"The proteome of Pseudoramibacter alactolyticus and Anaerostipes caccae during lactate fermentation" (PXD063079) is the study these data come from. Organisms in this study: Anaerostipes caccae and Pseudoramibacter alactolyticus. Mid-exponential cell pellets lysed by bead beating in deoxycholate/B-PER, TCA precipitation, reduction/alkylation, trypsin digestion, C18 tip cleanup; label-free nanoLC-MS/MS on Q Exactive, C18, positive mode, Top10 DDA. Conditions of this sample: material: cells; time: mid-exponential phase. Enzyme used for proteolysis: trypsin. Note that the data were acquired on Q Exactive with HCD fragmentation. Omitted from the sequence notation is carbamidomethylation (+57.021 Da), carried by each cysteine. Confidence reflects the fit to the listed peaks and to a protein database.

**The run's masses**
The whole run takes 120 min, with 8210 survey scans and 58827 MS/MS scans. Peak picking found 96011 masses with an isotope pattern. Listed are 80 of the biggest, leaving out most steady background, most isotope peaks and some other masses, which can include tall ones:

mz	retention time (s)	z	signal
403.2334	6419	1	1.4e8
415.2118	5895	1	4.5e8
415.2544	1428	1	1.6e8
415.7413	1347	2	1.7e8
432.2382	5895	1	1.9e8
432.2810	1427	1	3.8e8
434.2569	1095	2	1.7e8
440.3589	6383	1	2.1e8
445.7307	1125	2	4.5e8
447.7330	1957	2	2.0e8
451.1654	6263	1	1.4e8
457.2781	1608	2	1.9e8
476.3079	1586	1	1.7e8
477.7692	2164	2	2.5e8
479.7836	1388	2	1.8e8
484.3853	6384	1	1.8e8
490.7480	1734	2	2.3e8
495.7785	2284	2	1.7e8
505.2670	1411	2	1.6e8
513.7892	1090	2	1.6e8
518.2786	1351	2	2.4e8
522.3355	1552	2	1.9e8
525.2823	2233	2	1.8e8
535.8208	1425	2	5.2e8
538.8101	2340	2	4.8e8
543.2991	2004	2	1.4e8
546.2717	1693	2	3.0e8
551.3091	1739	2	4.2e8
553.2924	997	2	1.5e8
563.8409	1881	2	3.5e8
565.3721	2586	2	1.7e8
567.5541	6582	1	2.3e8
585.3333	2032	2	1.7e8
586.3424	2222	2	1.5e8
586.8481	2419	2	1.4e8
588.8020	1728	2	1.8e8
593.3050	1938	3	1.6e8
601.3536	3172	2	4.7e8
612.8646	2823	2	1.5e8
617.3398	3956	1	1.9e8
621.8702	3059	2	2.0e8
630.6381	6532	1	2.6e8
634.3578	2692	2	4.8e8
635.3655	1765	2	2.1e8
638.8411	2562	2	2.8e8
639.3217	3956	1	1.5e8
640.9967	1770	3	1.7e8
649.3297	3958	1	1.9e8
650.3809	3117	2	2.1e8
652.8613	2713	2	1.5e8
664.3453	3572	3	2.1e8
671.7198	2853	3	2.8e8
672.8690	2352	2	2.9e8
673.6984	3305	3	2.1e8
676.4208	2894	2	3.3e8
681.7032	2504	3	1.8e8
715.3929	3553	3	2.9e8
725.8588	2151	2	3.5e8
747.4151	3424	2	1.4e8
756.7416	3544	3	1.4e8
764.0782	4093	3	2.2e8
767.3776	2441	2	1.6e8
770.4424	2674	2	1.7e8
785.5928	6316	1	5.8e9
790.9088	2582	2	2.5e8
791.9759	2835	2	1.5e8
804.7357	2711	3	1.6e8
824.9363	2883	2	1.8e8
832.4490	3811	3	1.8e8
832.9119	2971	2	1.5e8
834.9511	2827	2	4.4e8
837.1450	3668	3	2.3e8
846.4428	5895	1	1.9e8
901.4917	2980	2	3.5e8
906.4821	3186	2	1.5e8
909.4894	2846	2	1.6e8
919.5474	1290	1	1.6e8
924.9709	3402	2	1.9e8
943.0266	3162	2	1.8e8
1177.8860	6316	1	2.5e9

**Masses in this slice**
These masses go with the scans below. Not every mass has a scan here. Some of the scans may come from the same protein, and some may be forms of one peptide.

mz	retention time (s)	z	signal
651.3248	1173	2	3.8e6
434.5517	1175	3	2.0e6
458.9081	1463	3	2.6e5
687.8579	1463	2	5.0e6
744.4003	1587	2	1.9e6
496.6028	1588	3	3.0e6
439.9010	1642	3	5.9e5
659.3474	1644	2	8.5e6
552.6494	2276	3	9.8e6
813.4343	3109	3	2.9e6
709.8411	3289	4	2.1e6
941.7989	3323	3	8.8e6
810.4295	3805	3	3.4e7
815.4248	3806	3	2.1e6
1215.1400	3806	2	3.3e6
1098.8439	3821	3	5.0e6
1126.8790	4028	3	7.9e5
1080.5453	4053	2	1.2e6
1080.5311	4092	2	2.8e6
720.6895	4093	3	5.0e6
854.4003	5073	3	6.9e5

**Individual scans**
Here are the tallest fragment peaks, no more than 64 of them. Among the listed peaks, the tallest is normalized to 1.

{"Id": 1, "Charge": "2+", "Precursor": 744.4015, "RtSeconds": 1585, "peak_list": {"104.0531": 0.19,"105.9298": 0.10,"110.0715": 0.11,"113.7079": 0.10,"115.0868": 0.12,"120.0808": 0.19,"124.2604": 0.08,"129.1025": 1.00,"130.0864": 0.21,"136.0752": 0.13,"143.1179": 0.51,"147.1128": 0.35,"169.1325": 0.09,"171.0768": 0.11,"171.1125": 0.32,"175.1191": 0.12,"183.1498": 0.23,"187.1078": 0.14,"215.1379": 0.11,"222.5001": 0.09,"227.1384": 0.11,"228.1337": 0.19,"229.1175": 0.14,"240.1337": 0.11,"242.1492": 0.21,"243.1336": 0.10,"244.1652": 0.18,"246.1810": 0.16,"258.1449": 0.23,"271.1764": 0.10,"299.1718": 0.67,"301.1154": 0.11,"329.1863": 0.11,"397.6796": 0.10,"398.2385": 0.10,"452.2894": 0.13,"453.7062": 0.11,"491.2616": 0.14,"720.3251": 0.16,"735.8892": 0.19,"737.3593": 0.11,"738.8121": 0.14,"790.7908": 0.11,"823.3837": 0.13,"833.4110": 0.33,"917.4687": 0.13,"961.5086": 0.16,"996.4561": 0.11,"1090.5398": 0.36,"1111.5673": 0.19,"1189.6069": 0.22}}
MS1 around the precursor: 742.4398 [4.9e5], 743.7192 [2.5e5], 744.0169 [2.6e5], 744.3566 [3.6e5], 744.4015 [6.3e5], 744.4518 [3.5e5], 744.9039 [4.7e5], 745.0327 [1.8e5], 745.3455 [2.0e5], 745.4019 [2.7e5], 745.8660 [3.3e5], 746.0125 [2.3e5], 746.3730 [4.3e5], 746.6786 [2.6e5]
Proposed peptide: GLQVEKLDNNMVK 99%
Source protein: Trigger factor (tig, B0MBM3, Anaerostipes caccae)
Peak annotations: y1-H2O at 129.1025, b3 at 299.1718, a2 at 143.1179, y9 at 1090.5398, y1 at 147.1128, y7 at 833.4110, b2 at 171.1125, int EK at 258.1449, y10 at 1189.6069, y1-NH3 at 130.0864, int LQ at 242.1492, int QV at 228.1337, imm M at 104.0531, p-NH3 2+ at 735.8892, b10 at 1111.5673, y8 at 961.5086, y2 at 246.1810, y6 at 720.3251, int VE at 229.1175, y4 at 491.2616, int EK-H2O at 240.1337, b4 at 398.2385, a3 at 271.1764

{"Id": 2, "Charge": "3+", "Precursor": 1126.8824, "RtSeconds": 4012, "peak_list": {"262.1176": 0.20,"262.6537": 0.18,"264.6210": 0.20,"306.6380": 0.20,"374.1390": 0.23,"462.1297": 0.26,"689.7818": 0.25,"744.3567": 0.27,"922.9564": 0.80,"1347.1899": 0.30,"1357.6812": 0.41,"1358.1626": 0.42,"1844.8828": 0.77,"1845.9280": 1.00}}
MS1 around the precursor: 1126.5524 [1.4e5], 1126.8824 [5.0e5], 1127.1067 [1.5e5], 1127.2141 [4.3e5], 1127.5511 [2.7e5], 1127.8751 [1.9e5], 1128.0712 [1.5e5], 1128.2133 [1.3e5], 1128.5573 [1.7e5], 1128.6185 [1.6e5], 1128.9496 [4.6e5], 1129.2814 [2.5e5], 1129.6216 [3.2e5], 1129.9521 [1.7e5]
Proposed peptide: NFTDWPEM[Oxidation]VGNIIPFIGGEEEKSEQEPLR with an M+1 precursor 50%; or NFTDWP[Oxidation]EMVGNIIPFIGGEEEKSEQEPLR with an M+1 precursor 5%
Source protein: Aspartate-semialdehyde dehydrogenase (asd, B0MCE7, Anaerostipes caccae), if the peptide is right
Peak annotations for the first candidate: y16 2+ at 922.9564, y16 at 1844.8828, y24 2+ at 1357.6812, y13 2+ at 744.3567, int PEM[Oxidation] at 374.1390, b2 at 262.1176

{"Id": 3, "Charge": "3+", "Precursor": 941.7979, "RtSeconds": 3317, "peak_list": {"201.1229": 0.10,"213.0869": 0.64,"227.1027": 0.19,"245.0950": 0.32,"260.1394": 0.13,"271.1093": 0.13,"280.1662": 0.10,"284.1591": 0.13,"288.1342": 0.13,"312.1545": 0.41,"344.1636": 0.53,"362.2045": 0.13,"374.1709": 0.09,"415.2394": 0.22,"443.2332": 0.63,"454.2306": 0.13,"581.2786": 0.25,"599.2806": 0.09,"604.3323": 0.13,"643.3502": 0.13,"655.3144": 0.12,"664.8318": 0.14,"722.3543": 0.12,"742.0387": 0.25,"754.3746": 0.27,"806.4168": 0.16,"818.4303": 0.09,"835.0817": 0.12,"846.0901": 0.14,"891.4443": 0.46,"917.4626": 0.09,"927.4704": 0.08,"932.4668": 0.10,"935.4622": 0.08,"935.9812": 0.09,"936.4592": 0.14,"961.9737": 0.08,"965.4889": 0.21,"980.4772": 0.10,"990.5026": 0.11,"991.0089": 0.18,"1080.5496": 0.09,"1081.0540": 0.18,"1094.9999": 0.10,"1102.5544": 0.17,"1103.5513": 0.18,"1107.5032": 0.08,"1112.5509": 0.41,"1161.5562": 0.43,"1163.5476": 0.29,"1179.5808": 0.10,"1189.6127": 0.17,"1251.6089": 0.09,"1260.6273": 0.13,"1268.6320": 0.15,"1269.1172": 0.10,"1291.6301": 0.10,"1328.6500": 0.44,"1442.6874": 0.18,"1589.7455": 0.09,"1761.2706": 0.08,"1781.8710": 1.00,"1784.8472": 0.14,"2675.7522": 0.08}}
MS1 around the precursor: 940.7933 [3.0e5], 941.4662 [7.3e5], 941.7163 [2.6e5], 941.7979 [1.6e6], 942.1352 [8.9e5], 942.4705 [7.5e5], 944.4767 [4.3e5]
Proposed peptide: WTPDVPM[Oxidation]VVPEINPEHFDVIESQK with an M+1 precursor 80%; or WTPDVP[Oxidation]MVVPEINPEHFDVIESQK with an M+1 precursor 10%
Source protein: Aspartate-semialdehyde dehydrogenase (asd, B0MCE7, Anaerostipes caccae)
Peak annotations for the first candidate: y15 at 1781.8710, int VPM[Oxidation]V at 443.2332, int VPM[Oxidation] at 344.1636, y15 2+ at 891.4443, y11 at 1328.6500, int PDV at 312.1545, y19 2+ at 1112.5509, b5-H2O at 581.2786, y8 at 965.4889, y19-H2O 2+ at 1103.5513, y19-CH4SO 2+ 13C at 1081.0540, y12 at 1442.6874, y17 2+ 13C at 991.0089, y9 at 1102.5544, y11 2+ at 664.8318, y3 at 362.2045, a2 at 260.1394, y5 at 604.3323, b2 at 288.1342, int PEIN at 454.2306, int PDVPM[Oxidation]V at 655.3144, y17 2+ at 990.5026, y16-NH3 2+ at 932.4668, b5 at 599.2806, y19-CH4SO 2+ at 1080.5496, y7 at 818.4303, p-H2O 3+ at 935.4622

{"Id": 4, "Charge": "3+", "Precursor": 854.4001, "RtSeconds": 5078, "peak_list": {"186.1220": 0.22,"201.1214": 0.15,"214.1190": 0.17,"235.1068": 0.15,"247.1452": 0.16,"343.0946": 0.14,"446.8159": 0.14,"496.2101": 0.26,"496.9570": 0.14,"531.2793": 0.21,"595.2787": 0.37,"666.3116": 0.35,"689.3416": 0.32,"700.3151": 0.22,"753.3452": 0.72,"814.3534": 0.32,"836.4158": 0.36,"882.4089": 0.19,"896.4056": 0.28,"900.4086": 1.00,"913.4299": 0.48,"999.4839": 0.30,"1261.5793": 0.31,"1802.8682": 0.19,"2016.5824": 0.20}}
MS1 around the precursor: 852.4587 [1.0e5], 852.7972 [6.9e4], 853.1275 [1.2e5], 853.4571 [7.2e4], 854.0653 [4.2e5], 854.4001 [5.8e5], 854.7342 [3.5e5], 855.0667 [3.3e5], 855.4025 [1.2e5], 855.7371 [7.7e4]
Proposed peptide: NVNEVEEVASEVDFVFSAVDM[Oxidation]SK with an M+1 precursor 90%
Source protein: Aspartate-semialdehyde dehydrogenase (asd, B0MCE7, Anaerostipes caccae)
Peak annotations: y8 at 900.4086, y7 at 753.3452, b8 at 913.4299, y5 at 595.2787, y8-CH4SO at 836.4158, y6 at 666.3116, b7 at 814.3534, y11 at 1261.5793, y9 at 999.4839, b8-NH3 at 896.4056, y4 at 496.2101, a2 at 186.1220, y5-CH4SO at 531.2793, y8-H2O at 882.4089, b2 at 214.1190, int FV at 247.1452, int FS at 235.1068

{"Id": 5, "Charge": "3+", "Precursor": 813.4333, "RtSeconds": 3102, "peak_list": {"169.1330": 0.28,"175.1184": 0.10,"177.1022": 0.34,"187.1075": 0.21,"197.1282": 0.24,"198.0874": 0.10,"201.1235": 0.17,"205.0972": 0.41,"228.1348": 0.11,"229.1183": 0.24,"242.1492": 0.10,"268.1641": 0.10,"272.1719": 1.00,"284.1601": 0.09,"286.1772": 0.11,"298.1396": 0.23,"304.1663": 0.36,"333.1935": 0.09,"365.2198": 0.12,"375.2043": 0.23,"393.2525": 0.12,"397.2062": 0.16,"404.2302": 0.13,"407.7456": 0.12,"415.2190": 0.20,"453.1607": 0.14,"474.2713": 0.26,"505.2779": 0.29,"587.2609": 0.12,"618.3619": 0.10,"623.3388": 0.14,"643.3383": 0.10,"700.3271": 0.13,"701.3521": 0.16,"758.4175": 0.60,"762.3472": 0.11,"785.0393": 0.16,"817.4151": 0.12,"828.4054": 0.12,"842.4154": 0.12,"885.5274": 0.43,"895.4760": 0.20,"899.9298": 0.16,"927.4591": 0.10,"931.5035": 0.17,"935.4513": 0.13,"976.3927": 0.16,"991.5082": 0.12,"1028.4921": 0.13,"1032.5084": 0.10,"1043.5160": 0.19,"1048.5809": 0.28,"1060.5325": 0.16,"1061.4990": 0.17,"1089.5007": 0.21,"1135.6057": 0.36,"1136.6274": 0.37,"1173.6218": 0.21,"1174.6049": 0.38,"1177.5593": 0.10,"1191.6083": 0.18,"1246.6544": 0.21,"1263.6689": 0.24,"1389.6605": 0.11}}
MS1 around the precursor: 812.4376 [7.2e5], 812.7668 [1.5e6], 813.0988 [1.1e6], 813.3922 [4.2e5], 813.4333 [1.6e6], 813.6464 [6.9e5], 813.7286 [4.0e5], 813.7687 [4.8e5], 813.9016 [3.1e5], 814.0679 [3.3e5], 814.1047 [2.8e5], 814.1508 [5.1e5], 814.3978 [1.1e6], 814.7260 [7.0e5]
Proposed peptide: GFVAVKPNCSIQSYAPVLTAWK with an M+2 precursor 98%
Source protein: Aspartate-semialdehyde dehydrogenase (asd, B0MCE7, Anaerostipes caccae)
Peak annotations: y8 at 885.5274, b2 at 205.0972, y10 at 1135.6057, b3 at 304.1663, a2 at 177.1022, y4 at 505.2779, y9 at 1048.5809, b5 at 474.2713, y11 at 1263.6689, b4 at 375.2043, b11 at 1173.6218, y11-NH3 at 1246.6544, b10 at 1060.5325, y11-H2O 2+ at 623.3388, y3 at 404.2302, y7 2+ at 407.7456, int LTA at 286.1772, int APV at 268.1641, y5 at 618.3619, y2 at 333.1935

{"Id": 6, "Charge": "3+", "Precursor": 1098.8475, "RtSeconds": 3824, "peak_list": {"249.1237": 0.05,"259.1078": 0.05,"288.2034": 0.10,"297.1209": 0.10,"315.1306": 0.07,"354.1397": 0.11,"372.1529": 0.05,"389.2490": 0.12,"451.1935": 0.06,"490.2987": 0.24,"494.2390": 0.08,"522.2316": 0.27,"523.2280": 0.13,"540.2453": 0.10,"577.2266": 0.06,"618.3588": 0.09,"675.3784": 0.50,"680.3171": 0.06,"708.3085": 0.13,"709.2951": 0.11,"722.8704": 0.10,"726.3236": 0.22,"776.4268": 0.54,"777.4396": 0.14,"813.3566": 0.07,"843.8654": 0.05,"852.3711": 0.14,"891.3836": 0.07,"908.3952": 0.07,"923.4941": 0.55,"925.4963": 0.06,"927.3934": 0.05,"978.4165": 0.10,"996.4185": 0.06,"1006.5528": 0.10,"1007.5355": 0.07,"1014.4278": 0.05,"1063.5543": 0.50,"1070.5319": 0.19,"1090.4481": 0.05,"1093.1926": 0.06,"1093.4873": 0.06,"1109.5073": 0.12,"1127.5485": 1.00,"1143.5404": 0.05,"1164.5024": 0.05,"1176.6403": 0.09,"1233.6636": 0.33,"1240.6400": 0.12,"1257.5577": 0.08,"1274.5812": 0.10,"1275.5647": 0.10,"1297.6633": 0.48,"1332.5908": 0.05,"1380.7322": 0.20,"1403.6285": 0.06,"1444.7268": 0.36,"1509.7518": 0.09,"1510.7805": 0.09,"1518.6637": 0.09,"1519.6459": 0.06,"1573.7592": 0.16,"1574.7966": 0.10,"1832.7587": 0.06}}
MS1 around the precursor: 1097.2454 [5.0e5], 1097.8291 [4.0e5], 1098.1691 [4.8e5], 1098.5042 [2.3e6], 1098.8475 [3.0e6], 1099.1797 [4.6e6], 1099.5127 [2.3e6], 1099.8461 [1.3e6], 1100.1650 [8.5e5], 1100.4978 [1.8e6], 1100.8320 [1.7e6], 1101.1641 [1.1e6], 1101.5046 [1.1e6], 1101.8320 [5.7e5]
Proposed peptide: no confident match

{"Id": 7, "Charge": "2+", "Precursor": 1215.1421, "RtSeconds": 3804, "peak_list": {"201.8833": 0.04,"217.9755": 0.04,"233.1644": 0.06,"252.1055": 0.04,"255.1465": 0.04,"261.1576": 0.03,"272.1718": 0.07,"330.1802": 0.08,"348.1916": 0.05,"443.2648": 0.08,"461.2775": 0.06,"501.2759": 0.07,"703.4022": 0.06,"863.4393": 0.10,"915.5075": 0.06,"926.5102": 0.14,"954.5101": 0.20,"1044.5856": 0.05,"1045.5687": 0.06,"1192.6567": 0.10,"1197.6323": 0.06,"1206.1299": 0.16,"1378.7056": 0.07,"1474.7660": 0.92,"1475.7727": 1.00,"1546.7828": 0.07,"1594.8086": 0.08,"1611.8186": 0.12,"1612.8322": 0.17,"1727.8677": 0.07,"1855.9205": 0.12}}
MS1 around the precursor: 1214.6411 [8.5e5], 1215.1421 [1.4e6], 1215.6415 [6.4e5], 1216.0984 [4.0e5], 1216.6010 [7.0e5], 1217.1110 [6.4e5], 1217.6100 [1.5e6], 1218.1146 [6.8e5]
Proposed peptide: FISLLENHPWFEVTTLAASPR with an M+1 precursor 99%
Source protein: Aspartate-semialdehyde dehydrogenase (asd, B0MCE7, Anaerostipes caccae)
Peak annotations: y13 13C at 1475.7727, y13 at 1474.7660, b8 at 954.5101, b13 at 1612.8322, p-NH3 2+ at 1206.1299, a8 at 926.5102, y14 at 1611.8186, y15 2+ at 863.4393, b4-H2O at 443.2648, b3-H2O at 330.1802, b13-H2O at 1594.8086, y2 at 272.1718, y5 at 501.2759, b6 at 703.4022, b4 at 461.2775, y9 at 915.5075, a2 at 233.1644, b3 at 348.1916, y10 at 1044.5856, y2-NH3 at 255.1465, b2 at 261.1576

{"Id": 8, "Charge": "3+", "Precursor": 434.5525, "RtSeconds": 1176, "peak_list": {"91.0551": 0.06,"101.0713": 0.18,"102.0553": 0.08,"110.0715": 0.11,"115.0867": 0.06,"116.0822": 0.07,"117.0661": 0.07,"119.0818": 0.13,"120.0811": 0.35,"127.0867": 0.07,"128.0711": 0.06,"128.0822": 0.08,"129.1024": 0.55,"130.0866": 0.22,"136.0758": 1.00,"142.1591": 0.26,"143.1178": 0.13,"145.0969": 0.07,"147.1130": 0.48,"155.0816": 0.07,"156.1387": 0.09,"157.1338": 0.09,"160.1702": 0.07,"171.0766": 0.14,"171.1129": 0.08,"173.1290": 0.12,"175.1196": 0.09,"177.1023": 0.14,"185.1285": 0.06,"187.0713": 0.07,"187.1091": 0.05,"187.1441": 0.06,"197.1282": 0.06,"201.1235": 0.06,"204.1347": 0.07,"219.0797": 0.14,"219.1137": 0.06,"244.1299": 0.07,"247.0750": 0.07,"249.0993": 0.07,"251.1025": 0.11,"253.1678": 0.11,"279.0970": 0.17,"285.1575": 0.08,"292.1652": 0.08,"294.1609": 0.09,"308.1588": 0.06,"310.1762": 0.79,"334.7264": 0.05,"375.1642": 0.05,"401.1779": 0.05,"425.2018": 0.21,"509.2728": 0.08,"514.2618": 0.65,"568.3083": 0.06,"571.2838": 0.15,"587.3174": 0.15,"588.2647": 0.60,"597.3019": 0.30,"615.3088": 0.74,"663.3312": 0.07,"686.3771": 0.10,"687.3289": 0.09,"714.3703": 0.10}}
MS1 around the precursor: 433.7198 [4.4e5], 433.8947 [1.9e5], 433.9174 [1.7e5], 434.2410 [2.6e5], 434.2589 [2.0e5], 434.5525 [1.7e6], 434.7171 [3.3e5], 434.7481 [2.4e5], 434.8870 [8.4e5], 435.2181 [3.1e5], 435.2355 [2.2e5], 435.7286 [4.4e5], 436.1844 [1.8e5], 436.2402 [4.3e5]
Proposed peptide: LREDTVYDYK 99%
Source protein: Aspartate-semialdehyde dehydrogenase (asd, B0MCE7, Anaerostipes caccae)
Peak annotations: imm Y at 136.0758, y2 at 310.1762, b5 at 615.3088, b4 at 514.2618, y4 at 588.2647, y1-H2O at 129.1024, y1 at 147.1130, b5-H2O at 597.3019, y1-NH3 at 130.0866, y3 at 425.2018, int YD at 279.0970, a5 at 587.3174, int TV-CO at 173.1290, int YD-CO at 251.1025, b2-NH3 at 253.1678, b6 at 714.3703, a6 at 686.3771, y5 at 687.3289, y2-H2O at 292.1652, imm E at 102.0553, b2-NH3 2+ at 127.0867, int TV at 201.1235, b5 2+ at 308.1588, int RED at 401.1779

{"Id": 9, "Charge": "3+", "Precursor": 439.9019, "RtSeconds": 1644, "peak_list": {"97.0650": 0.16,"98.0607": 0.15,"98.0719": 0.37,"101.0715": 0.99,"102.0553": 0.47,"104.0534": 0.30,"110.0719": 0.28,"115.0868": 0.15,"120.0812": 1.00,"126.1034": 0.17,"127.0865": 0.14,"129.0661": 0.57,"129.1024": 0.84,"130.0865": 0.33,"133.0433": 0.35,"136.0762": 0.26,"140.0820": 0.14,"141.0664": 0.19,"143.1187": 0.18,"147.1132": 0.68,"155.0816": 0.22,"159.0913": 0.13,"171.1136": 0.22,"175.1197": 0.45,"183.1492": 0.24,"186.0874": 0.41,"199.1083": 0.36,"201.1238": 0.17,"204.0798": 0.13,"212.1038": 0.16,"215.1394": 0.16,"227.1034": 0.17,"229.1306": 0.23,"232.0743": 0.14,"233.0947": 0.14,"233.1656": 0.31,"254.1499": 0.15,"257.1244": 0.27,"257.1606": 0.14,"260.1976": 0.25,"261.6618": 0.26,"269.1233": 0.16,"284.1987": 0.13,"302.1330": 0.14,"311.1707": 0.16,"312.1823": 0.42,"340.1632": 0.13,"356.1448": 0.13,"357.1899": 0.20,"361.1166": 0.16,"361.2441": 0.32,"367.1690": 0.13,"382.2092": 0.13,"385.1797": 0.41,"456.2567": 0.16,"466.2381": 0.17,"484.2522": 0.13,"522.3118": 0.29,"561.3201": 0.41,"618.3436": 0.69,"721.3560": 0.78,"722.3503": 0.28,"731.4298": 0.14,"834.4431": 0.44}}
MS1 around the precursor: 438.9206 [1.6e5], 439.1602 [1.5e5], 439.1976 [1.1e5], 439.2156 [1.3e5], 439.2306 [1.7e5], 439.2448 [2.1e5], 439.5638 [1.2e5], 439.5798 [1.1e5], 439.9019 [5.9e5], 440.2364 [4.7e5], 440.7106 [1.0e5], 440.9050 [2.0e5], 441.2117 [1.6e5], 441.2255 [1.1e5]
Proposed peptide: GAAGGAVLCAETLK 99%
Source protein: Aspartate-semialdehyde dehydrogenase (asd, B0MCE7, Anaerostipes caccae)
Peak annotations: a2 at 101.0715, y1-H2O at 129.1024, y6 at 721.3560, y1 at 147.1132, b2 at 129.0661, imm E at 102.0553, y7 at 834.4431, b6 at 385.1797, int AGG at 186.0874, y5 at 561.3201, imm C(cam) at 133.0433, y1-NH3 at 130.0865, y3 at 361.2441, b4 at 257.1244, y2 at 260.1976, a4 at 229.1306, a6 at 357.1899, b7-H2O at 466.2381, int CAE at 361.1166, a7 at 456.2567, int AET at 302.1330, b6-H2O at 367.1690, b7 at 484.2522, int AVL at 284.1987

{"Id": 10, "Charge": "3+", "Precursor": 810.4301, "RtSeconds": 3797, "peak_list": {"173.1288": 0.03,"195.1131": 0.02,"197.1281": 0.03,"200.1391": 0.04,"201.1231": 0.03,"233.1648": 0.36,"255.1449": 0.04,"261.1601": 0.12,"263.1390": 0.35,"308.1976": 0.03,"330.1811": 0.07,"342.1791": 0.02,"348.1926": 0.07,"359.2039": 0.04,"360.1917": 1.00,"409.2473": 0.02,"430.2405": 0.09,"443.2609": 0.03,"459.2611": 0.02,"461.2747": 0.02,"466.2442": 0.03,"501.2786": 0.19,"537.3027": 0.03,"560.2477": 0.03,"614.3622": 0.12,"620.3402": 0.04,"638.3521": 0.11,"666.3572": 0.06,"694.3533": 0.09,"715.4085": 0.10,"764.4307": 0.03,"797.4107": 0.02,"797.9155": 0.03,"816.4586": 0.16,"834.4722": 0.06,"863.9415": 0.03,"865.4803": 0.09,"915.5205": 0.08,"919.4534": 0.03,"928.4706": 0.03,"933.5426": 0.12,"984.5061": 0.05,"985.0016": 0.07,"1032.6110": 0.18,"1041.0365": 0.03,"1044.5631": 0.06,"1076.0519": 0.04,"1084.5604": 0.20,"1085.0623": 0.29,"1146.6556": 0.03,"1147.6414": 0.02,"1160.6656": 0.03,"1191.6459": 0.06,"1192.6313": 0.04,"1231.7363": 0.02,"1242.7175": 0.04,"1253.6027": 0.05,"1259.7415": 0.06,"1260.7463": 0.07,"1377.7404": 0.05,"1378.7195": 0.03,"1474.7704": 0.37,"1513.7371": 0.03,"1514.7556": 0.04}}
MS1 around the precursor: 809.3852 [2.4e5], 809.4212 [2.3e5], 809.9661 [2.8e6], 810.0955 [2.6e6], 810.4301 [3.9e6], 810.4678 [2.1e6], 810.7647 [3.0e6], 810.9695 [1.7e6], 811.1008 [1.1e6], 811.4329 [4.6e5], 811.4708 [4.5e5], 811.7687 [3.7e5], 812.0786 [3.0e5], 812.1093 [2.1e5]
Proposed peptide: FISLLENHPWFEVTTLAASPR with an M+1 precursor 99%
Source protein: Aspartate-semialdehyde dehydrogenase (asd, B0MCE7, Anaerostipes caccae)
Peak annotations: y13 at 1474.7704, a2 at 233.1648, y19 2+ 13C at 1085.0623, y19 2+ at 1084.5604, y5 at 501.2786, y8 at 816.4586, y6 at 614.3622, b2 at 261.1601, y7 at 715.4085, y4 at 430.2405, y9 at 915.5205, y17 2+ 13C at 985.0016, b3-H2O at 330.1811, b3 at 348.1926, y11 at 1191.6459, y10 at 1044.5631, y17 2+ at 984.5061, y2-NH3 at 255.1449, y3 at 359.2039, y19-NH3 2+ at 1076.0519, b12 at 1513.7371, b4-H2O at 443.2609, y16-NH3 2+ at 919.4534, int PWFE at 560.2477, int IS at 201.1231, b13-H2O 2+ at 797.9155, int IS-CO at 173.1288, y18 2+ at 1041.0365, y3-NH3 at 342.1791, y14-H2O 2+ at 797.4107, b4 at 461.2747

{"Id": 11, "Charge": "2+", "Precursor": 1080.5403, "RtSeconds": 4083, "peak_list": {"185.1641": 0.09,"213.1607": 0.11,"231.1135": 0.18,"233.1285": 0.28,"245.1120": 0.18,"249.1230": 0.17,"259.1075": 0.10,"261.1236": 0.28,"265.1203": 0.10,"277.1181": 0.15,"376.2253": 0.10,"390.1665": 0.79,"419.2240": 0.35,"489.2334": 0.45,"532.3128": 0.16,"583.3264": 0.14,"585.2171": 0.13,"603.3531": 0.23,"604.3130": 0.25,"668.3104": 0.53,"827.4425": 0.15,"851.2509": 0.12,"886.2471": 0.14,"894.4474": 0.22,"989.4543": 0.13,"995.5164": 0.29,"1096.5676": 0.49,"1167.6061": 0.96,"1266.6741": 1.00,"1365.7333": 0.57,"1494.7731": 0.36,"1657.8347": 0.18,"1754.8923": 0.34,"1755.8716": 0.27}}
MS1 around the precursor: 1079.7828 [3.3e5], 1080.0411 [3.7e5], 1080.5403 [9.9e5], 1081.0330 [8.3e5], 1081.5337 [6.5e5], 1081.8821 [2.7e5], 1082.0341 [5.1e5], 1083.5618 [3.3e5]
Proposed peptide: EFEPYEVVATTYQAISGAGK 90%
Source protein: Aspartate-semialdehyde dehydrogenase (asd, B0MCE7, Anaerostipes caccae)
Peak annotations: y13 at 1266.6741, y12 at 1167.6061, int EPY at 390.1665, y14 at 1365.7333, y11 at 1096.5676, int PYEV at 489.2334, y15 at 1494.7731, y5 at 419.2240, y17 at 1754.8923, y10 at 995.5164, int PY-CO at 233.1285, int PY at 261.1236, y7 at 603.3531, y16 at 1657.8347, a2 at 249.1230, y6 at 532.3128, b2 at 277.1181, b2-H2O at 259.1075, int TY at 265.1203

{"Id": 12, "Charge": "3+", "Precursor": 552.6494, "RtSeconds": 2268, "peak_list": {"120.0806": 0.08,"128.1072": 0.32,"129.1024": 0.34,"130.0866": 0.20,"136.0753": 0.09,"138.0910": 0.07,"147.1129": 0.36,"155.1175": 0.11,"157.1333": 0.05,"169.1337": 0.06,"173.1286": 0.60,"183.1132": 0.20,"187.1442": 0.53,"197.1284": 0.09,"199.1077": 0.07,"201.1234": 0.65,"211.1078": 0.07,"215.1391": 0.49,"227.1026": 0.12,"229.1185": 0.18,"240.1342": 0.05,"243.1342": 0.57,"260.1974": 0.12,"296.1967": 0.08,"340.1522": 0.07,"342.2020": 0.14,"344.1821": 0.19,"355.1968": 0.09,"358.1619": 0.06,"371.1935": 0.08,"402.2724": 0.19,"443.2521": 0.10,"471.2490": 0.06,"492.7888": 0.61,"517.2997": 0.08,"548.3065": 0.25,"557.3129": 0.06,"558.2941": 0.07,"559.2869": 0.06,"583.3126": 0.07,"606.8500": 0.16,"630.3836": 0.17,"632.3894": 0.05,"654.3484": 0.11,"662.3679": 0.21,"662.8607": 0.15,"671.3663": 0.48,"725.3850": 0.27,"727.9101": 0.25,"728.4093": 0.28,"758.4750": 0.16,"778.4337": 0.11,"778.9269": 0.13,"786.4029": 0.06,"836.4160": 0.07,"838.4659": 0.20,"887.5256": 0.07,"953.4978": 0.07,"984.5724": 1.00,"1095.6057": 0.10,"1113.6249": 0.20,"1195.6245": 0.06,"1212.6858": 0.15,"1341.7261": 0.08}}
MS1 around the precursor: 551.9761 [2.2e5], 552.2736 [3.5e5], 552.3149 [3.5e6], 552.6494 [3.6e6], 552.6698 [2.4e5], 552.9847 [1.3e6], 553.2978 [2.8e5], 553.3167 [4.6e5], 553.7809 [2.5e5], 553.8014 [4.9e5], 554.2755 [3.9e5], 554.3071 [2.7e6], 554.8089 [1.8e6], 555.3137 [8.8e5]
Proposed peptide: VTIEVEPEKLDAAIK with an M+1 precursor 99%
Source protein: Trigger factor (tig, B0MBM3, Anaerostipes caccae)
Peak annotations: y9 at 984.5724, b2 at 201.1234, y9 2+ at 492.7888, a2 at 173.1286, int IE at 243.1342, int TI-CO at 187.1442, int TI at 215.1391, b6 at 671.3663, y1 at 147.1129, y1-H2O at 129.1024, y13 2+ 13C at 728.4093, y10-H2O 2+ at 548.3065, y13 2+ at 727.9101, y12-H2O 2+ at 662.3679, y10 at 1113.6249, b2-H2O at 183.1132, y1-NH3 at 130.0866, y4 at 402.2724, int TIE at 344.1821, int EV at 229.1185, y6 at 630.3836, y11 2+ at 606.8500, y7 at 758.4750, y11 at 1212.6858, b12 2+ at 662.8607, int IEV at 342.2020, y2 at 260.1974, int EP at 227.1026, y14 2+ at 778.4337, b12-NH3 2+ at 654.3484, y10-H2O at 1095.6057, b4 at 443.2521, int TI-H2O at 197.1284, int PEK at 355.1968, y5 at 517.2997, int LDAA at 371.1935, y12 at 1341.7261, b3-H2O at 296.1967, y8 at 887.5256, int EV-H2O at 211.1078, int EP-CO at 199.1077, int PEKLD at 583.3126, int EVE-H2O at 340.1522, y10 2+ at 557.3129, int IEVE at 471.2490, int EVE at 358.1619

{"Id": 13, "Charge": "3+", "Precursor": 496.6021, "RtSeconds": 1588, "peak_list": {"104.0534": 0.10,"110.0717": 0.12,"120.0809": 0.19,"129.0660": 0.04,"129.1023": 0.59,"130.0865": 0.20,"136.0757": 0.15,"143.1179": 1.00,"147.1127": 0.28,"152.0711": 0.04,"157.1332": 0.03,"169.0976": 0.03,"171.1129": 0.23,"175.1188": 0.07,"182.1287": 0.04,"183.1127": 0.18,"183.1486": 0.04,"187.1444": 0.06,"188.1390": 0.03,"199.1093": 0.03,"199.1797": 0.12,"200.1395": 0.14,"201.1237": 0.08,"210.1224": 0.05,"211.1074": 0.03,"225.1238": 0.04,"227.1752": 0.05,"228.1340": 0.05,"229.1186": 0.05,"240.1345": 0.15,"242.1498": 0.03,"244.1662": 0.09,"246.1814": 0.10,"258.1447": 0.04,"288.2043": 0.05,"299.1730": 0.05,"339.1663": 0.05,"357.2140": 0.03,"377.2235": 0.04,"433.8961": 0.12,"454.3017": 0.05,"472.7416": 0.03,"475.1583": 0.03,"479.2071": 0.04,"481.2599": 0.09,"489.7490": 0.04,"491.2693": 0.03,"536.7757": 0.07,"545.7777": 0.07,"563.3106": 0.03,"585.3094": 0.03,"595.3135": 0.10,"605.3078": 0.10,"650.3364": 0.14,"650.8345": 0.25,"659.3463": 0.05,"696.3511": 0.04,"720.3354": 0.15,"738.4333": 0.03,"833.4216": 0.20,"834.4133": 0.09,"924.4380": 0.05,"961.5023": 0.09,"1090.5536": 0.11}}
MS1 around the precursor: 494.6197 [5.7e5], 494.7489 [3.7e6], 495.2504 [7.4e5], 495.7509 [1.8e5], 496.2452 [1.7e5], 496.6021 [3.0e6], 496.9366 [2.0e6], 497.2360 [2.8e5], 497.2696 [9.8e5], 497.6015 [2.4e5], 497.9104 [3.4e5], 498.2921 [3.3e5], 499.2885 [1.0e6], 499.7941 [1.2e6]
Same neutral mass as scan 1, in a different charge state and at about the same time. The peaks in common include that scan's b3, y1, y2, y4, y6, y7, y8 and y9.
Proposed peptide: GLQVEKLDNNMVK 99%
Source protein: Trigger factor (tig, B0MBM3, Anaerostipes caccae)
Peak annotations: a2 at 143.1179, y1-H2O at 129.1023, y1 at 147.1127, y11-NH3 2+ at 650.8345, b2 at 171.1129, y1-NH3 at 130.0865, y7 at 833.4216, y6 at 720.3354, int EK-H2O at 240.1345, int QV-CO at 200.1395, y11-H2O 2+ at 650.3364, y9 at 1090.5536, y2 at 246.1814, imm M at 104.0534, y10 2+ at 595.3135, y5 at 605.3078, y8 at 961.5023, y8 2+ at 481.2599, int VE-CO at 201.1237, y9 2+ at 545.7777, y9-H2O 2+ at 536.7757, int VE at 229.1186, int QV at 228.1340, y11 2+ at 659.3463, b3 at 299.1730, int EK at 258.1447, y3 at 377.2235, y4 at 491.2693, int VEK at 357.2140, int VE-H2O at 211.1074, y8-NH3 2+ at 472.7416, int DNNM at 475.1583, int LQ at 242.1498

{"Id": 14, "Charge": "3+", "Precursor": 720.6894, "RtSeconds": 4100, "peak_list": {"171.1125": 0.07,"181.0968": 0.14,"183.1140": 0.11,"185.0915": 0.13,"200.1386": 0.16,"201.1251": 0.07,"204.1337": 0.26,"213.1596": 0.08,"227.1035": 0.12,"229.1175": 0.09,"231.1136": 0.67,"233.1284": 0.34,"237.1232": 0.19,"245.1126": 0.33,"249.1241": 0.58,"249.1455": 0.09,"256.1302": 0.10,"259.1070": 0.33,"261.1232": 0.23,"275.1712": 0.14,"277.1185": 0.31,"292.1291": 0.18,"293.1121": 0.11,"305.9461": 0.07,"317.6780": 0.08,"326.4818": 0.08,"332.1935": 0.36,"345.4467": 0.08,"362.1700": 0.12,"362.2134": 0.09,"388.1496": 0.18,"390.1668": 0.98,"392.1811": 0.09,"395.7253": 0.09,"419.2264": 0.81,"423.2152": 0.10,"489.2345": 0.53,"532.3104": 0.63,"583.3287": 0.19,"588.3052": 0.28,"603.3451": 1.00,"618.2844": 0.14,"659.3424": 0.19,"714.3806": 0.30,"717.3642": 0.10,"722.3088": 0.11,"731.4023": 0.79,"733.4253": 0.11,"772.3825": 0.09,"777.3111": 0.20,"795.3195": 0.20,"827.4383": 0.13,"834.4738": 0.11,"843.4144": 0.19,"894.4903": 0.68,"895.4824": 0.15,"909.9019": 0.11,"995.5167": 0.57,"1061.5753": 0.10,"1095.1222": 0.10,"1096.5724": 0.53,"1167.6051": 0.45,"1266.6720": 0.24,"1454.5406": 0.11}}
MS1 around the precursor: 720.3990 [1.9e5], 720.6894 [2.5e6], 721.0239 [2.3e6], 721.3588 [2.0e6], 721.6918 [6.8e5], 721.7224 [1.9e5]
Same neutral mass as scan 11, in a different charge state and at about the same time. Shared peaks include scan 11's b2, y5, y6, y7, y10, y11, y12 and y13.
Proposed peptide: EFEPYEVVATTYQAISGAGK 99%
Source protein: Aspartate-semialdehyde dehydrogenase (asd, B0MCE7, Anaerostipes caccae)
Peak annotations: y7 at 603.3451, int EPY at 390.1668, y5 at 419.2264, y8 at 731.4023, y6 at 532.3104, a2 at 249.1241, y10 at 995.5167, y11 at 1096.5724, int PYEV at 489.2345, y12 at 1167.6051, y4 at 332.1935, int PY-CO at 233.1284, b2-H2O at 259.1070, b2 at 277.1185, y8-NH3 at 714.3806, int PYEVV at 588.3052, y2 at 204.1337, y13 at 1266.6720, int PY at 261.1232, b6-H2O at 777.3111, b6 at 795.3195, int PYEVVA at 659.3424, int YQ at 292.1291, b3-H2O at 388.1496, y3 at 275.1712, int EP at 227.1035, int YE at 293.1121, int IS-H2O at 183.1140, int EV at 229.1175, int YEV at 392.1811, int IS at 201.1251, int VA at 171.1125

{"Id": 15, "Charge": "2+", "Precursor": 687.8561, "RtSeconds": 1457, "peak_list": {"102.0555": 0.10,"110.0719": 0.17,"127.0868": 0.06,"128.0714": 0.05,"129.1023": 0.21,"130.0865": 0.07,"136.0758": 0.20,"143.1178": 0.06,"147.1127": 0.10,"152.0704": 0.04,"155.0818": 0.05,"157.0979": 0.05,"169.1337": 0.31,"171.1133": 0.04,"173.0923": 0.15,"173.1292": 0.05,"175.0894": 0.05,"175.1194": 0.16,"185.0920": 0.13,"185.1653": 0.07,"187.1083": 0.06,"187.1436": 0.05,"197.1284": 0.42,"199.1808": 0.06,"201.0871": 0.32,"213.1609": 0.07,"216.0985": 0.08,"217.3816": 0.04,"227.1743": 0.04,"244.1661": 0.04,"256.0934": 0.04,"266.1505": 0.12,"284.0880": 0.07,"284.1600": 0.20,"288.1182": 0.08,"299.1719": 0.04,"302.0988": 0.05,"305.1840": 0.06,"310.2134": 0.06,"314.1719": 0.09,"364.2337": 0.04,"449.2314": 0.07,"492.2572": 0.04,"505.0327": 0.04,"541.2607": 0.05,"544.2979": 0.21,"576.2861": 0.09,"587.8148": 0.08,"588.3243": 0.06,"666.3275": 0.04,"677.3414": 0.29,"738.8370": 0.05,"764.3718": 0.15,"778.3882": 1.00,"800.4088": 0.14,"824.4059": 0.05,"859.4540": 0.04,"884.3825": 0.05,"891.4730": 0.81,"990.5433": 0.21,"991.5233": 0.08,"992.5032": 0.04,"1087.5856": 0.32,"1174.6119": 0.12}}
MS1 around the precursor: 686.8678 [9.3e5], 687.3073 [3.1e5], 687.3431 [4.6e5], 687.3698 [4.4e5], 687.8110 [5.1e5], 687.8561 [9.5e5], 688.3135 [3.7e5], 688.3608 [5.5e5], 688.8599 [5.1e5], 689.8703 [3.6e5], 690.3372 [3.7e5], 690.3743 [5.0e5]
Proposed peptide: AESPVITTQCIR 99%
Source protein: Aspartate-semialdehyde dehydrogenase (asd, B0MCE7, Anaerostipes caccae)
Peak annotations: y6 at 778.3882, y7 at 891.4730, int PV at 197.1284, y9 at 1087.5856, b2 at 201.0871, int PV-CO at 169.1337, y5 at 677.3414, y9 2+ at 544.2979, y8 at 990.5433, int SPV at 284.1600, y1 at 175.1194, a2 at 173.0923, int SP at 185.0920, int SPV-H2O at 266.1505, y10 at 1174.6119, imm E at 102.0555, y4 at 576.2861, y10 2+ at 587.8148, b3 at 288.1182, int VI-CO at 185.1653, int VI at 213.1609, int PVI at 310.2134, int SP-CO at 157.0979

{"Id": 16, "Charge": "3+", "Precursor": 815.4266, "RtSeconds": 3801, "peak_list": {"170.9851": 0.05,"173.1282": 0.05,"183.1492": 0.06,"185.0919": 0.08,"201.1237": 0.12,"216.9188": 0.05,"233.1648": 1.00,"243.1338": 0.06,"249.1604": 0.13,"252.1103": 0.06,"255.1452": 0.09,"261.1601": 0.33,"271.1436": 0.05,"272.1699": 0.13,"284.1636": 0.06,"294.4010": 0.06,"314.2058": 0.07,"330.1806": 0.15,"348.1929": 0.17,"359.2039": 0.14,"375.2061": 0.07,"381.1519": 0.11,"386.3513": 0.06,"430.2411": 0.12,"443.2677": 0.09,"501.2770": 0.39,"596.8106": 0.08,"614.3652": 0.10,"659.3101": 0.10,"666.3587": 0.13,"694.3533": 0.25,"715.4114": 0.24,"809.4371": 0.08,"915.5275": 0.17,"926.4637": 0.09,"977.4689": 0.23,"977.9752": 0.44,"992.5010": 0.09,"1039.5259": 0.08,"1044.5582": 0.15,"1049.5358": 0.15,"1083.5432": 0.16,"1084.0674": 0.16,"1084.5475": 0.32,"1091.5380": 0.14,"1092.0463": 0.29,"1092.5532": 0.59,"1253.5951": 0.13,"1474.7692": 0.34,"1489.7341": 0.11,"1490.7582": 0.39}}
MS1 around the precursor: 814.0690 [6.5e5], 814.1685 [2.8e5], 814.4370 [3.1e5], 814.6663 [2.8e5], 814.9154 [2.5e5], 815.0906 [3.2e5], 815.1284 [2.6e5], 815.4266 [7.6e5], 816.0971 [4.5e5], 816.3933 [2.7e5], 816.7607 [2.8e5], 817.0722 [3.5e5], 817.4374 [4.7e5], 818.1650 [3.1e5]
Proposed peptide: FISLLENHPW[Oxidation]FEVTTLAASPR 35%; or FISLLENH[Oxidation]PWFEVTTLAASPR 25%; or FISLLENHP[Oxidation]WFEVTTLAASPR 15%
Source protein: Aspartate-semialdehyde dehydrogenase (asd, B0MCE7, Anaerostipes caccae), if the peptide is right
Peak annotations for the first candidate: a2 at 233.1648, y19 2+ at 1092.5532, y13 at 1490.7582, y5 at 501.2770, b2 at 261.1601, y7 at 715.4114, y9 at 915.5275, b3 at 348.1929, y19-H2O 2+ at 1083.5432, y10 at 1044.5582, b3-H2O at 330.1806, y3 at 359.2039, y2 at 272.1699, y4 at 430.2411, int IS at 201.1237, int ENH at 381.1519, y6 at 614.3652, y2-NH3 at 255.1452, b4-H2O at 443.2677, y17 2+ at 992.5010, int SP at 185.0919, int ISL at 314.2058, int NH at 252.1103, int LE at 243.1338, int IS-CO at 173.1282

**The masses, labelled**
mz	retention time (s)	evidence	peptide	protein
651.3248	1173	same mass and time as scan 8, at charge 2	LREDTVYDYK	asd
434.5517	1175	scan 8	LREDTVYDYK	asd
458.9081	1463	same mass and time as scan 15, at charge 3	AESPVITTQCIR	asd
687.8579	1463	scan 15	AESPVITTQCIR	asd
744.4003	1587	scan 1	GLQVEKLDNNMVK	tig
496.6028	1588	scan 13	GLQVEKLDNNMVK	tig
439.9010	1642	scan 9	GAAGGAVLCAETLK	asd
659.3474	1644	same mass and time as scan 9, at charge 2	GAAGGAVLCAETLK	asd
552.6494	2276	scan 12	VTIEVEPEKLDAAIK with an M+1 precursor	tig
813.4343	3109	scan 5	GFVAVKPNCSIQSYAPVLTAWK with an M+2 precursor	asd
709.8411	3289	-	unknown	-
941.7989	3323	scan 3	WTPDVPM[Oxidation]VVPEINPEHFDVIESQK with an M+1 precursor (site uncertain)	asd
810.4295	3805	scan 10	FISLLENHPWFEVTTLAASPR with an M+1 precursor	asd
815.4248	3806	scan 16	FISLLENHPW[Oxidation]FEVTTLAASPR (only a guess)	asd, if the peptide is right
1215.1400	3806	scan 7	FISLLENHPWFEVTTLAASPR with an M+1 precursor	asd
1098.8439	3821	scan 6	unknown	-
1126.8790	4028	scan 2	NFTDWPEM[Oxidation]VGNIIPFIGGEEEKSEQEPLR with an M+1 precursor (only a guess)	asd, if the peptide is right
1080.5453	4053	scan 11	EFEPYEVVATTYQAISGAGK	asd
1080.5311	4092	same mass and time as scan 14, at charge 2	EFEPYEVVATTYQAISGAGK	asd
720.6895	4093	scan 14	EFEPYEVVATTYQAISGAGK	asd
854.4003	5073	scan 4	NVNEVEEVASEVDFVFSAVDM[Oxidation]SK with an M+1 precursor	asd

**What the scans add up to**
- Scans 1, 12 and 13: 2 peptides of Trigger factor (tig, B0MBM3, Anaerostipes caccae). These scans cover residues 2-29 of its 428 residues.
- Scans 3, 4, 5, 7, 8, 9, 10, 11, 14 and 15: 8 peptides of Aspartate-semialdehyde dehydrogenase (asd, B0MCE7, Anaerostipes caccae). These scans cover residues 20-40, 71-93, 119-142, 150-191, 233-244, 320-329 and 340-353 of its 361 residues. Scans 2 and 16 may belong here too.